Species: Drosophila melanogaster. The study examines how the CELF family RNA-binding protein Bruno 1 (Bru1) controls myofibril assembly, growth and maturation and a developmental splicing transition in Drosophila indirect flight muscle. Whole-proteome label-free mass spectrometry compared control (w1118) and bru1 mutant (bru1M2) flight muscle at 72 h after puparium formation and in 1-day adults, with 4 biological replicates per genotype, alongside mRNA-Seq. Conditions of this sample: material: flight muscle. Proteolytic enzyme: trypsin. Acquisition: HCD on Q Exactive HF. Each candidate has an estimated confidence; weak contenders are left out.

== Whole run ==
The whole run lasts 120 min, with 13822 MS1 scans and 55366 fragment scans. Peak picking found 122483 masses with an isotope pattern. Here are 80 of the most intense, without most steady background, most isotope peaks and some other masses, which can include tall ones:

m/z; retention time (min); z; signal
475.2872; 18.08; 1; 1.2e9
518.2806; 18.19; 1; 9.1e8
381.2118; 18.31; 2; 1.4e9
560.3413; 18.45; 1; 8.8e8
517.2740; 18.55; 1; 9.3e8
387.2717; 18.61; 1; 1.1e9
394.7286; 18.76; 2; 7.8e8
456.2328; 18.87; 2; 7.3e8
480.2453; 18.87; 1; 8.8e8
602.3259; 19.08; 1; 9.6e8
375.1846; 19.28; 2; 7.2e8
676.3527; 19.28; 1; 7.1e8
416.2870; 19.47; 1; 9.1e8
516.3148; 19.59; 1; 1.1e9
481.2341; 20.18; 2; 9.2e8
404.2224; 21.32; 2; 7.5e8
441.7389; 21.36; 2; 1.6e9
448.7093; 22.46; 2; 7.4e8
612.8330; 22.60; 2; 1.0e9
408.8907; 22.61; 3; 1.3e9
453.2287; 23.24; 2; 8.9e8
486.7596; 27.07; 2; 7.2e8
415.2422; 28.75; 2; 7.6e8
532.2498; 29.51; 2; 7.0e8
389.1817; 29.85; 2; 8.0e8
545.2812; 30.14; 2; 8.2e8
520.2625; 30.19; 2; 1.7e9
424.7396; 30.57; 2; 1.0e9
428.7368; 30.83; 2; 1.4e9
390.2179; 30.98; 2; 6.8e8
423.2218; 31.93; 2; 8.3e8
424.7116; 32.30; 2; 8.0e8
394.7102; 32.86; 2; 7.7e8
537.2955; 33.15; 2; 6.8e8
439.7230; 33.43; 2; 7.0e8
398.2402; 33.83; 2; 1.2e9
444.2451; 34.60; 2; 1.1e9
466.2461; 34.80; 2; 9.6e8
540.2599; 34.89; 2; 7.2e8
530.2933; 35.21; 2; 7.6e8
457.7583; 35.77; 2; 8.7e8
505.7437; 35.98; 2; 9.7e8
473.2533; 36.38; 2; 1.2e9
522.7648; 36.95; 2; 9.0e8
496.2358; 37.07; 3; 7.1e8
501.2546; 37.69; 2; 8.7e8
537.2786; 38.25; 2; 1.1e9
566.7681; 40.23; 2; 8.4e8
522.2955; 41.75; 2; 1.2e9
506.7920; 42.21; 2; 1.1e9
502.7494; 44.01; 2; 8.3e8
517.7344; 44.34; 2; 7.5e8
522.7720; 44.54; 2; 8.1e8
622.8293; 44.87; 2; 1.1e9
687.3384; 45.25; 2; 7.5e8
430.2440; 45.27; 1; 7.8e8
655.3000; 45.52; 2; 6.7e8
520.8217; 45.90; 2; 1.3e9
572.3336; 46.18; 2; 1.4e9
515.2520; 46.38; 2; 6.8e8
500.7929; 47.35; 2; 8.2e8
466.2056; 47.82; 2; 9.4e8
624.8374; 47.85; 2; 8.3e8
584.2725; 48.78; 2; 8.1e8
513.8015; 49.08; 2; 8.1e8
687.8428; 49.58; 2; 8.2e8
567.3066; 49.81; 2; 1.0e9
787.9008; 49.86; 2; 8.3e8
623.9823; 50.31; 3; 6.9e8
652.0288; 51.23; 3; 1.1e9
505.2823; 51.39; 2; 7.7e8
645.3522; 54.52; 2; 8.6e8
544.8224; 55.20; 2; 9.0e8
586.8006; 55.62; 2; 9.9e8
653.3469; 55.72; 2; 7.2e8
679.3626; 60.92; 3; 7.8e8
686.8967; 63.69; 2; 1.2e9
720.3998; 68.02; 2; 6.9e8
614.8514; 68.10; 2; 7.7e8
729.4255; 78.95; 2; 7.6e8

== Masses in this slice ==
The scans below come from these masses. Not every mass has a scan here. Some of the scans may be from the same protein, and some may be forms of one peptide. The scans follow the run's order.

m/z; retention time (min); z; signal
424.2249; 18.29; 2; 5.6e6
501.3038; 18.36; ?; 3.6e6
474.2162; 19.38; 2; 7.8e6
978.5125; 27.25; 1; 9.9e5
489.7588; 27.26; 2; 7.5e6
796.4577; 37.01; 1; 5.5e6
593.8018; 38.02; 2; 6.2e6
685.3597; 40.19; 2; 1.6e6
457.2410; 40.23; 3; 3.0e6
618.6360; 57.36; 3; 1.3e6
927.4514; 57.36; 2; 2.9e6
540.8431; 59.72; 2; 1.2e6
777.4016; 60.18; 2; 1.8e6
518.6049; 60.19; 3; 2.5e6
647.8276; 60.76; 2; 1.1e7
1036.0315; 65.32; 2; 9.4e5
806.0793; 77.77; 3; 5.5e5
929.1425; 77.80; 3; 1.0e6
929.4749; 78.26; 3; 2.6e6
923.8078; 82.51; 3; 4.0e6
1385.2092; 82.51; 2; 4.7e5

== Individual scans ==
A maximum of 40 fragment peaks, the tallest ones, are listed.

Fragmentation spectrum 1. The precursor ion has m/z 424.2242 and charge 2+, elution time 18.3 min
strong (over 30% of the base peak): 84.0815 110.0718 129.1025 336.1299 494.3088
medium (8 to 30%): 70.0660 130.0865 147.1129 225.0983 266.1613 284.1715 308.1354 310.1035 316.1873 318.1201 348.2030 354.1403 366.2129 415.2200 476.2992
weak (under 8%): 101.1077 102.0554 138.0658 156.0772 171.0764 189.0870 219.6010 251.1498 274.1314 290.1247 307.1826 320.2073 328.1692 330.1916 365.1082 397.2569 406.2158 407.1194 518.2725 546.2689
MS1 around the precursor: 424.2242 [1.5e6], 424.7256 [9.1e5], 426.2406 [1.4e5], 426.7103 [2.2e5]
Call: ESHPLHK
Conf.: 0.99
Also possible: -
Source protein: ATP-dependent zinc metalloprotease YME1L (YME1L, F3YDF1)
Ions assigned: {"70.0660": "imm. P", "84.0815": "imm. K-NH3", "101.1077": "imm. K", "102.0554": "a1", "110.0718": "imm. H", "129.1025": "y1-H2O", "130.0865": "y1-NH3", "147.1129": "y1", "189.0870": "a2", "225.0983": "int(SH)", "251.1498": "int(LH)", "266.1613": "y2-H2O", "284.1715": "y2", "316.1873": "y5++", "336.1299": "b3-H2O", "348.2030": "int(HPL)", "354.1403": "b3", "397.2569": "y3", "415.2200": "p-H2O++", "476.2992": "y4-H2O", "494.3088": "y4", "546.2689": "b5-H2O"}

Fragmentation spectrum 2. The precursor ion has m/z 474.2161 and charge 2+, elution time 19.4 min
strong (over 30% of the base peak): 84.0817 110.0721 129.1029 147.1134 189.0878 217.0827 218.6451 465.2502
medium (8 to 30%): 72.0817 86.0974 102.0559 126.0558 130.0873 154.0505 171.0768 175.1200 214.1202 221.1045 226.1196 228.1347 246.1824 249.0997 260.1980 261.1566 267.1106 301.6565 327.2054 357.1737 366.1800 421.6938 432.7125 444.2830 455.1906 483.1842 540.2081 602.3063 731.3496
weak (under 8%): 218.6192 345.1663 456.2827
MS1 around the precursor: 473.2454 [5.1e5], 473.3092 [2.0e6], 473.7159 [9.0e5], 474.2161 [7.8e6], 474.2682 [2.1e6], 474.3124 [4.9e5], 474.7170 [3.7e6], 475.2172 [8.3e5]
Call: SEEHGFNK
Conf.: 0.99
Also possible: -
Source protein: ATP-dependent zinc metalloprotease YME1L (YME1L, F3YDF1)
Ions assigned: {"84.0817": "imm. K-NH3", "102.0559": "imm. E", "110.0721": "imm. H", "129.1029": "y1-H2O", "130.0873": "y1-NH3", "147.1134": "y1", "189.0878": "a2", "217.0827": "b2", "249.0997": "int(EH-H2O)", "261.1566": "y2", "267.1106": "int(EH)", "301.6565": "y5++", "357.1737": "y6-H2O++", "366.1800": "y6++", "421.6938": "y7-H2O++", "455.1906": "a4", "465.2502": "y4", "483.1842": "b4", "540.2081": "b5", "602.3063": "y5", "731.3496": "y6"}

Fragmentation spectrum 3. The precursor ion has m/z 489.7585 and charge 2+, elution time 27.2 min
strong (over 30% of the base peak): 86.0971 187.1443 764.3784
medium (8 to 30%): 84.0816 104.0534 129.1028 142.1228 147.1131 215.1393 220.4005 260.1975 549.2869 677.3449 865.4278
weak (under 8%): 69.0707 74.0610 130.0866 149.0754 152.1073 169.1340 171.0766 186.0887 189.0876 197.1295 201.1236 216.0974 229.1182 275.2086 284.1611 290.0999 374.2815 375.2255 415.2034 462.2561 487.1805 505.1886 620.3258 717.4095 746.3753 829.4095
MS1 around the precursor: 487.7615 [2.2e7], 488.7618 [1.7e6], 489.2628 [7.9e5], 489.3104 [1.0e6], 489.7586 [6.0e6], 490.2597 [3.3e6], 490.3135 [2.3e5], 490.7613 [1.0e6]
Call: ITSGASSDLK
Conf.: 0.99
Also possible: -
Source protein: ATP-dependent zinc metalloprotease YME1L (YME1L, F3YDF1)
Ions assigned: {"74.0610": "imm. T", "84.0816": "imm. K-NH3", "86.0971": "imm. L/I", "129.1028": "y1-H2O", "130.0866": "y1-NH3", "147.1131": "y1", "171.0766": "int(TS-H2O)", "187.1443": "a2", "189.0876": "int(TS)", "197.1295": "b2-H2O", "201.1236": "int(DL-CO)", "215.1393": "b2", "216.0974": "int(SGA)", "229.1182": "int(DL)", "260.1975": "y2", "284.1611": "b3-H2O", "290.0999": "int(SSD)", "375.2255": "y3", "462.2561": "y4", "549.2869": "y5", "620.3258": "y6", "677.3449": "y7", "746.3753": "y8-H2O", "764.3784": "y8", "865.4278": "y9"}

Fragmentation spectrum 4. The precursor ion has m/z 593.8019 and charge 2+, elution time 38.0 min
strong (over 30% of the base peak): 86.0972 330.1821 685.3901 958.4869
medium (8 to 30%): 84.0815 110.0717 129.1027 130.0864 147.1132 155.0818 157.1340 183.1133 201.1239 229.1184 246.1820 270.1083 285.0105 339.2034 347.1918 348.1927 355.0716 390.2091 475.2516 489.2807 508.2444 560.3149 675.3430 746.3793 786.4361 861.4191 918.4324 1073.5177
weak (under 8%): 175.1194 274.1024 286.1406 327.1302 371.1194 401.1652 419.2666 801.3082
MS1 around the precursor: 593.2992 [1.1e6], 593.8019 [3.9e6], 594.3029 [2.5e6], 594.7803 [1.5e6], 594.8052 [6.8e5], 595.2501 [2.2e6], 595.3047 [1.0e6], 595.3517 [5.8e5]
Call: LDGDTPLQAEK
Conf.: 0.99
Also possible: -
Source protein: ATP-dependent zinc metalloprotease YME1L (YME1L, F3YDF1)
Ions assigned: {"84.0815": "imm. K-NH3", "86.0972": "imm. L/I", "129.1027": "y1-H2O", "130.0864": "y1-NH3", "147.1132": "y1", "201.1239": "a2", "229.1184": "b2", "274.1024": "int(GDT)", "286.1406": "b3", "339.2034": "int(PLQ)", "347.1918": "y3", "401.1652": "b4", "475.2516": "y4", "685.3901": "y6", "786.4361": "y7", "958.4869": "y9", "1073.5177": "y10"}

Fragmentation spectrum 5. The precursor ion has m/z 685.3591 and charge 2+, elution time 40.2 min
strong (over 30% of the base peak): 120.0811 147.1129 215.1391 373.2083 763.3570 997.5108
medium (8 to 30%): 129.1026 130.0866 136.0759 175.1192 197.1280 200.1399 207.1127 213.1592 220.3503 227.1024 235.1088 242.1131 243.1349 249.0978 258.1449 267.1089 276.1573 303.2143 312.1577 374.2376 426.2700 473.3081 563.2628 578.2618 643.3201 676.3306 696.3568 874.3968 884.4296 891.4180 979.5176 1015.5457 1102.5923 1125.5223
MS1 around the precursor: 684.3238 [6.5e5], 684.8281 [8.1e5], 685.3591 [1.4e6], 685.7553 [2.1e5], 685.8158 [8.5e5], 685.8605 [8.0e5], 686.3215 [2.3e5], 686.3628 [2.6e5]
Call: GPSLGHTAYIPEK
Conf.: 0.90
Also possible: -
Source protein: ATP-dependent zinc metalloprotease YME1L (YME1L, F3YDF1)
Ions assigned: {"129.1026": "y1-H2O", "130.0866": "y1-NH3", "136.0759": "imm. Y", "147.1129": "y1", "242.1131": "b3", "258.1449": "y2-H2O", "276.1573": "y2", "373.2083": "y3", "884.4296": "b9", "997.5108": "b10"}
Probable co-eluting peptide: ELSFQSEEDRK/2 at m/z 684.33, with b2 243.1349, y2 303.2143, y5 676.3306, y6 763.3570, y7 891.4180, y9 1125.5223

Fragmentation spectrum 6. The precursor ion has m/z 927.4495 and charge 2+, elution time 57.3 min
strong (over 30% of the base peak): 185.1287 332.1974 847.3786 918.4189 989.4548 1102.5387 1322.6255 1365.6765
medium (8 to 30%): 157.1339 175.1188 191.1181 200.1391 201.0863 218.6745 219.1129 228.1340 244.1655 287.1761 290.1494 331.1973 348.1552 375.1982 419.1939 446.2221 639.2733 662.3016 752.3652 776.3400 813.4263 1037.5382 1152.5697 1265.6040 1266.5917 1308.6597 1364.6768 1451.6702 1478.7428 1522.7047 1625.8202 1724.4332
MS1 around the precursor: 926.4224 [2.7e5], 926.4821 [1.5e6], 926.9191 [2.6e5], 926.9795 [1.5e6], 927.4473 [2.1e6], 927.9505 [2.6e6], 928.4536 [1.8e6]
Call: IAFAEGYLAAANSEDSPK
Conf.: 0.99
Also possible: -
Source protein: ATP-dependent zinc metalloprotease YME1L (YME1L, F3YDF1)
Ions assigned: {"157.1339": "a2", "185.1287": "b2", "191.1181": "int(AF-CO)", "201.0863": "int(AE)", "219.1129": "int(AF)", "244.1655": "y2", "290.1494": "int(AFA)", "331.1973": "y3", "332.1974": "b3", "348.1552": "int(FAE)", "419.1939": "int(AFAE)", "446.2221": "y4", "662.3016": "y6", "752.3652": "b7", "776.3400": "y7", "847.3786": "y8", "918.4189": "y9", "989.4548": "y10", "1102.5387": "y11", "1265.6040": "y12", "1322.6255": "y13", "1451.6702": "y14", "1522.7047": "y15"}

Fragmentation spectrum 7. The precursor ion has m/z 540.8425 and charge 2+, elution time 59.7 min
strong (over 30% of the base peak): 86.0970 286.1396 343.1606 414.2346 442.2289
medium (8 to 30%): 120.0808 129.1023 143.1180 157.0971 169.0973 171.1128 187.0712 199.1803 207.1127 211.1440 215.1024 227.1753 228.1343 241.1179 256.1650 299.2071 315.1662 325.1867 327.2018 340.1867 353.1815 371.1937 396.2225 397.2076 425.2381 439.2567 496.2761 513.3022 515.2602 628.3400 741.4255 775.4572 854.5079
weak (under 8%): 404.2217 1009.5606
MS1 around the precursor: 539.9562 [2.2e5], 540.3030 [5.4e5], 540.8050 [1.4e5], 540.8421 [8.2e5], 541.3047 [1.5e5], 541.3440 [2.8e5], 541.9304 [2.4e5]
Call: LLLLLENPR
Conf.: 0.99
Also possible: -
Source protein: RE22408p (SmydA-7, Q5U179)
Ions assigned: {"86.0970": "imm. L/I", "199.1803": "a2", "227.1753": "b2", "515.2602": "y4", "628.3400": "y5", "741.4255": "y6", "854.5079": "y7"}

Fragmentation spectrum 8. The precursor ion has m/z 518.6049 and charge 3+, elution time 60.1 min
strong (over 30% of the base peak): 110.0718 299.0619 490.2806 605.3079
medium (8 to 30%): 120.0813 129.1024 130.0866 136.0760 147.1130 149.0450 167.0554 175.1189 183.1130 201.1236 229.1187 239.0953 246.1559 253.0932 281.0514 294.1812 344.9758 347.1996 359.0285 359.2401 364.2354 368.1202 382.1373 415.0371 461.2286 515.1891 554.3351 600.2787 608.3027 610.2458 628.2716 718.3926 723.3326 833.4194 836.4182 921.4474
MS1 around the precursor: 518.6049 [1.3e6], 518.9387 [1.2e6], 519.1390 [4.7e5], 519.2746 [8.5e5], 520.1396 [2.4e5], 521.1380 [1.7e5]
Call: ILHDEIDLDMLAR
Conf.: 0.99
Also possible: -
Source protein: ATP-dependent zinc metalloprotease YME1L (YME1L, F3YDF1)
Ions assigned: {"110.0718": "imm. H", "175.1189": "y1", "246.1559": "y2", "359.2401": "y3", "364.2354": "b3", "382.1373": "int(HDE)", "490.2806": "y4", "605.3079": "y5", "608.3027": "b5", "718.3926": "y6", "833.4194": "y7", "836.4182": "b7"}

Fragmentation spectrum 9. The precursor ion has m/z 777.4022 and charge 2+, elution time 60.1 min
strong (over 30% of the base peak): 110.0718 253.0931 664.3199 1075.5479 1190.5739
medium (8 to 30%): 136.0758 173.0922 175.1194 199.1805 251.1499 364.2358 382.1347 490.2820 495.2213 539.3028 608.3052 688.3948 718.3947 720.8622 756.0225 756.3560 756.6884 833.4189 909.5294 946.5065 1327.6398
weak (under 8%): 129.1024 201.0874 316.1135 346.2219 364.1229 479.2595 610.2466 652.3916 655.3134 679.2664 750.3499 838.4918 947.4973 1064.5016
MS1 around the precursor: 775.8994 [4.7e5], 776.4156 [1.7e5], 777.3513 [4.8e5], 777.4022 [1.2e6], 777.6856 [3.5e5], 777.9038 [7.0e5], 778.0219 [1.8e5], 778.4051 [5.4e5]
Same neutral mass as scan 8, in a different charge state and at about the same time. Shared peaks include scan 8's b3, b5, y1, y4, y6 and y7.
Call: ILHDEIDLDMLAR
Conf.: 0.99
Also possible: -
Source protein: ATP-dependent zinc metalloprotease YME1L (YME1L, F3YDF1)
Ions assigned: {"110.0718": "imm. H", "175.1194": "y1", "199.1805": "a2", "251.1499": "int(LH)", "253.0931": "int(HD)", "346.2219": "b3-H2O", "364.1229": "int(HDE-H2O)", "364.2358": "b3", "382.1347": "int(HDE)", "479.2595": "b4", "490.2820": "y4", "495.2213": "int(LHDE)", "608.3052": "b5", "655.3134": "y11-H2O++", "664.3199": "y11++", "718.3947": "y6", "720.8622": "y12++", "833.4189": "y7", "946.5065": "y8", "1075.5479": "y9", "1190.5739": "y10", "1327.6398": "y11"}

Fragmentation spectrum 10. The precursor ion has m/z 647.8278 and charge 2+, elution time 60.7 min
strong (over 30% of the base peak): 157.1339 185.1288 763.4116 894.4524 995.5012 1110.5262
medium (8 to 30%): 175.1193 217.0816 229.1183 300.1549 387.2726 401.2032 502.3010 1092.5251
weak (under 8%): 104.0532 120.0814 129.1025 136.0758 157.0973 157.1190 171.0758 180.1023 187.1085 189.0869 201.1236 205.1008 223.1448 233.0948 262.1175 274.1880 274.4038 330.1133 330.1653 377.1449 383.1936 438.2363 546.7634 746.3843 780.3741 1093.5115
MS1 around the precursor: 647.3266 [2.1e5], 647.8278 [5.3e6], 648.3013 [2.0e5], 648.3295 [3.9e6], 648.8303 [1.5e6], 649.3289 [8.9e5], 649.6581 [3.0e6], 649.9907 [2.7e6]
Call: ALDTMNFDLVR
Conf.: 0.99
Also possible: -
Source protein: Polyadenylate-binding protein (pAbp, P21187)
Ions assigned: {"104.0532": "imm. M", "120.0814": "imm. F", "157.1339": "a2", "175.1193": "y1", "185.1288": "b2", "189.0869": "int(DT-CO)", "201.1236": "int(LD-CO)", "205.1008": "int(TM-CO)", "217.0816": "int(DT)", "229.1183": "int(LD)", "233.0948": "int(TM)", "262.1175": "int(NF)", "274.1880": "y2", "300.1549": "b3", "330.1653": "int(LDT)", "377.1449": "int(NFD)", "383.1936": "b4-H2O", "387.2726": "y3", "401.2032": "b4", "502.3010": "y4", "546.7634": "y9-H2O++", "746.3843": "y6-NH3", "763.4116": "y6", "894.4524": "y7", "995.5012": "y8", "1092.5251": "y9-H2O", "1110.5262": "y9"}

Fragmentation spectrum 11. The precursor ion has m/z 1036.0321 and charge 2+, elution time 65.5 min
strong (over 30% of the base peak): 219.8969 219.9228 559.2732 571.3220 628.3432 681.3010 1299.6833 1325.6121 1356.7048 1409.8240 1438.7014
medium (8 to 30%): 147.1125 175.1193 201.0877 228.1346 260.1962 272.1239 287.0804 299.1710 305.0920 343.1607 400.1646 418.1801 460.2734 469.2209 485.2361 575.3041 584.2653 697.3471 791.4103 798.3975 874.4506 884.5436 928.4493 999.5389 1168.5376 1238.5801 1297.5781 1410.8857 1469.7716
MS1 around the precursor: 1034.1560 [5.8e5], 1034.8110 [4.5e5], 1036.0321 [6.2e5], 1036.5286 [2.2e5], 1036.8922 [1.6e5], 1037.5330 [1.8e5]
Call: GLGTGDTLGPNTIEAVDAEIK
Conf.: 0.90
Also possible: -
Source protein: ATP-dependent zinc metalloprotease YME1L (YME1L, F3YDF1)
Ions assigned: {"147.1125": "y1", "228.1346": "b3", "260.1962": "y2", "460.2734": "y4", "575.3041": "y5", "584.2653": "b7-H2O", "697.3471": "b8-H2O", "874.4506": "y8", "1299.6833": "y12", "1356.7048": "y13", "1469.7716": "y14"}

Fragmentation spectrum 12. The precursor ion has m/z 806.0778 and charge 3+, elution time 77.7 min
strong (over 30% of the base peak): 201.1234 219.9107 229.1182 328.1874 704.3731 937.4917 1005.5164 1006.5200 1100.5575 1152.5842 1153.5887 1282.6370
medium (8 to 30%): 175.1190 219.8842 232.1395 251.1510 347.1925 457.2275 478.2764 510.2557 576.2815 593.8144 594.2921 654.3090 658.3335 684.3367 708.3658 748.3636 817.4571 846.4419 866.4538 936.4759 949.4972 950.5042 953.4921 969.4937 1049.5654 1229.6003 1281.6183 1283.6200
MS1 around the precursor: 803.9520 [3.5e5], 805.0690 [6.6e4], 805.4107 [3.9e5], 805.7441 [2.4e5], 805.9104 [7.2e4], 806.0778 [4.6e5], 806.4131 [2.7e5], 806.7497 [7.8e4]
Call: IDIHDLSAALHEFGLSSVYAEK at M+1
Conf.: 0.90
Also possible: -
Source protein: GH25190p (SCaMC, Q8MR46)
Ions assigned: {"201.1234": "a2", "229.1182": "b2", "347.1925": "y3", "510.2557": "y4", "576.2815": "b5-H2O", "593.8144": "b11++", "594.2921": "b5", "658.3335": "b12++", "936.4759": "b9", "953.4921": "y9", "1049.5654": "b10", "1100.5575": "y10", "1229.6003": "y11"}

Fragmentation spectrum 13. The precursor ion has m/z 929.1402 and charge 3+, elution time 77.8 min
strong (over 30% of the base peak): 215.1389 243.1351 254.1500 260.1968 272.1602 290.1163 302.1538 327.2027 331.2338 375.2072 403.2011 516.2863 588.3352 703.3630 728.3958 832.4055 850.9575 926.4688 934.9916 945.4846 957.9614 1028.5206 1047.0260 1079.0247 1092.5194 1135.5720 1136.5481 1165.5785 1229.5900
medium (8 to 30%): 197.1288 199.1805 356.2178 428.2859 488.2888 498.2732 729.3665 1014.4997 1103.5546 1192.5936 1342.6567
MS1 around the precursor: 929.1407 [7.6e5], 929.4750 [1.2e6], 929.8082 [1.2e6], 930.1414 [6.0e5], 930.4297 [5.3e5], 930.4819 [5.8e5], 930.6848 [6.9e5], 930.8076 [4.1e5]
Call: ITGMLLEIENSELLHM(+15.99)IEDQEALK
Conf.: 0.99
Also possible: -
Source protein: Polyadenylate-binding protein (pAbp, P21187)
Ions assigned: {"197.1288": "b2-H2O", "215.1389": "b2", "243.1351": "int(LE)", "254.1500": "b3-H2O", "260.1968": "y2", "272.1602": "b3", "290.1163": "int(TGM)", "302.1538": "int(GML)", "331.2338": "y3", "356.2178": "int(LLE)", "375.2072": "a4", "403.2011": "b4", "488.2888": "a5", "498.2732": "b5-H2O", "516.2863": "b5", "588.3352": "y5", "703.3630": "y6", "832.4055": "y7", "945.4846": "y8", "957.9614": "y16++", "1014.4997": "y17++", "1028.5206": "y9-CH4SO", "1047.0260": "y18-CH4SO++", "1079.0247": "y18++", "1092.5194": "y9", "1135.5720": "y19++", "1165.5785": "y10-CH4SO", "1229.5900": "y10", "1342.6567": "y11"}

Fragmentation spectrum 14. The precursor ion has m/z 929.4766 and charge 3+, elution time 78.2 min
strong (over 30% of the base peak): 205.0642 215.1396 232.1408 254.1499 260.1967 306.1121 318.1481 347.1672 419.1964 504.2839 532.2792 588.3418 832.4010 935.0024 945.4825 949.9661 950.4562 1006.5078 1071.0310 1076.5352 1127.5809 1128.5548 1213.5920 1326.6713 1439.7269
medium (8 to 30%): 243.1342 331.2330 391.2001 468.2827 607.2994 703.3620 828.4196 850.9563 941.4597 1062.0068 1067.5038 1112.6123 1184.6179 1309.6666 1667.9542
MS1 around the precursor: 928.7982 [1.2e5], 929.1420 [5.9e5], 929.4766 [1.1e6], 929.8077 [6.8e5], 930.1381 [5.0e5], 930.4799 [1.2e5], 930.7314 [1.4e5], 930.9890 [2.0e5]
Call: ITGM(+15.99)LLEIENSELLHMIEDQEALK at M+1
Conf.: 0.99
Also possible: -
Source protein: Polyadenylate-binding protein (pAbp, P21187)
Ions assigned: {"205.0642": "int(GM(+15.99))", "215.1396": "b2", "243.1342": "int(LE)", "254.1499": "b3-H2O", "260.1967": "y2", "306.1121": "int(TGM(+15.99))", "318.1481": "int(GM(+15.99)L)", "331.2330": "y3", "391.2001": "a4", "419.1964": "b4", "468.2827": "b5-CH4SO", "504.2839": "a5", "532.2792": "b5", "588.3418": "y5", "607.2994": "y10++", "703.3620": "y6", "828.4196": "y14++", "832.4010": "y7", "941.4597": "y16-NH3++", "945.4825": "y8", "949.9661": "y16++", "1006.5078": "y17++", "1062.0068": "y18-H2O++", "1071.0310": "y18++", "1076.5352": "y9", "1127.5809": "y19++", "1213.5920": "y10", "1309.6666": "y11-NH3", "1326.6713": "y11"}

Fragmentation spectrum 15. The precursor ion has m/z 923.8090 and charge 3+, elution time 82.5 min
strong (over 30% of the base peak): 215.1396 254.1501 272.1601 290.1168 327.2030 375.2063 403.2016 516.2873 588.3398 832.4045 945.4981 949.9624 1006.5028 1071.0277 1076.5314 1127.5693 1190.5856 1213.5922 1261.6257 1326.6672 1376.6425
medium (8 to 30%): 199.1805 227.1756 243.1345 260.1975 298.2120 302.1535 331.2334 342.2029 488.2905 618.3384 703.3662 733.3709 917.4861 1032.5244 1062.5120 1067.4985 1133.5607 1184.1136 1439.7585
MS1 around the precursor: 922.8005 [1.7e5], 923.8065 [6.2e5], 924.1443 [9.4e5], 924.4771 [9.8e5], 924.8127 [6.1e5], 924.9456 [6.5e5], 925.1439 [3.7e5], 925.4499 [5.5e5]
Against scan 13, this peptide measures about 15.99 Da lighter. The peaks in common include scan 13's b4, b5, y2, y3, y5, y6, y7 and y8. Shifted by that mass, divided by the ion's charge: that scan's y9 to 1076.5314, y10 to 1213.5922, y11 to 1326.6672, y16++ to 949.9624, y17++ to 1006.5028.
Call: ITGMLLEIENSELLHMIEDQEALK
Conf.: 0.99
Also possible: -
Source protein: Polyadenylate-binding protein (pAbp, P21187)
Ions assigned: {"199.1805": "int(LL-CO)", "215.1396": "b2", "227.1756": "int(LL)", "243.1345": "int(LE)", "254.1501": "b3-H2O", "260.1975": "y2", "272.1601": "b3", "290.1168": "int(TGM)", "302.1535": "int(GML)", "331.2334": "y3", "375.2063": "a4", "403.2016": "b4", "488.2905": "a5", "516.2873": "b5", "588.3398": "y5", "703.3662": "y6", "832.4045": "y7", "945.4981": "y8", "949.9624": "y16++", "1006.5028": "y17++", "1062.5120": "y18-NH3++", "1071.0277": "y18++", "1076.5314": "y9", "1127.5693": "y19++", "1184.1136": "y20++", "1213.5922": "y10", "1326.6672": "y11", "1439.7585": "y12"}

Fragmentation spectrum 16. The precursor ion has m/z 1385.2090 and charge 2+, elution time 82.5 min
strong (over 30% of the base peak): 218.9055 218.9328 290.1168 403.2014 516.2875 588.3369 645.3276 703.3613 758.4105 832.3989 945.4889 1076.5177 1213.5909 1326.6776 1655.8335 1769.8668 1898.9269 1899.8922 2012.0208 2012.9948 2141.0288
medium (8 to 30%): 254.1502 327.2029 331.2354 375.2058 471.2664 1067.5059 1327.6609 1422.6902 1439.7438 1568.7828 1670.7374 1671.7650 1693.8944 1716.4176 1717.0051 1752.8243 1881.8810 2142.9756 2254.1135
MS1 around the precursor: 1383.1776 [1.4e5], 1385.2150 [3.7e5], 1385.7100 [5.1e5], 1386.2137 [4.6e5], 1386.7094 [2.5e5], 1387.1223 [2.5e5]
Same neutral mass as scan 15, in a different charge state and at about the same time. The peaks in common include that scan's y5, y6, y7, y8, y9, y10, y11 and y12.
Call: ITGMLLEIENSELLHMIEDQEALK
Conf.: 0.99
Also possible: -
Source protein: Polyadenylate-binding protein (pAbp, P21187)
Ions assigned: {"254.1502": "b3-H2O", "290.1168": "int(TGM)", "331.2354": "y3", "375.2058": "a4", "403.2014": "b4", "516.2875": "b5", "588.3369": "y5", "703.3613": "y6", "758.4105": "b7", "832.3989": "y7", "945.4889": "y8", "1076.5177": "y9", "1213.5909": "y10", "1326.6776": "y11", "1439.7438": "y12", "1568.7828": "y13", "1655.8335": "y14", "1693.8944": "b15", "1752.8243": "y15-NH3", "1769.8668": "y15", "1881.8810": "y16-NH3", "1898.9269": "y16", "2012.0208": "y17", "2141.0288": "y18", "2254.1135": "y19"}

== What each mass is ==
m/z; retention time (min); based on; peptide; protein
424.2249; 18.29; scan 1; ESHPLHK; YME1L
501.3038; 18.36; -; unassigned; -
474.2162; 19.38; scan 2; SEEHGFNK; YME1L
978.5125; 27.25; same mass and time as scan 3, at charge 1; ITSGASSDLK; YME1L
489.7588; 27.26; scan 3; ITSGASSDLK; YME1L
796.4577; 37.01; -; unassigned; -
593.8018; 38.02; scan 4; LDGDTPLQAEK; YME1L
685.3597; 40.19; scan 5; GPSLGHTAYIPEK; YME1L
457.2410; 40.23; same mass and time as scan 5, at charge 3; GPSLGHTAYIPEK; YME1L
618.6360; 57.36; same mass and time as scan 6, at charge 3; IAFAEGYLAAANSEDSPK; YME1L
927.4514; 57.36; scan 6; IAFAEGYLAAANSEDSPK; YME1L
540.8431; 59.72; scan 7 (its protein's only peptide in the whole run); LLLLLENPR; SmydA-7 (rests on one peptide)
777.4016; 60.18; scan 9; ILHDEIDLDMLAR; YME1L
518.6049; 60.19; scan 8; ILHDEIDLDMLAR; YME1L
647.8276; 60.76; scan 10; ALDTMNFDLVR; pAbp
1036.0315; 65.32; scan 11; GLGTGDTLGPNTIEAVDAEIK; YME1L
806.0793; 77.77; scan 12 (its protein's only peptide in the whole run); IDIHDLSAALHEFGLSSVYAEK at M+1; SCaMC (rests on one peptide)
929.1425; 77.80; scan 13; ITGMLLEIENSELLHM(+15.99)IEDQEALK; pAbp
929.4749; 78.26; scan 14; ITGM(+15.99)LLEIENSELLHMIEDQEALK at M+1; pAbp
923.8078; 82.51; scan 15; ITGMLLEIENSELLHMIEDQEALK; pAbp
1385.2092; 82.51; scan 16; ITGMLLEIENSELLHMIEDQEALK; pAbp

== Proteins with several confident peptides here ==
- Scans 1, 2, 3, 4, 5, 6, 8, 9 and 11: 8 peptides of ATP-dependent zinc metalloprotease YME1L (YME1L, F3YDF1). These scans cover residues 199-209, 217-224, 230-247, 488-500, 576-582, 589-601, 634-643 and 672-692 of its 740 residues.
- Scans 10, 13, 14, 15 and 16: 2 peptides of Polyadenylate-binding protein (pAbp, P21187). These scans cover residues 59-69 and 591-614 of its 634 residues.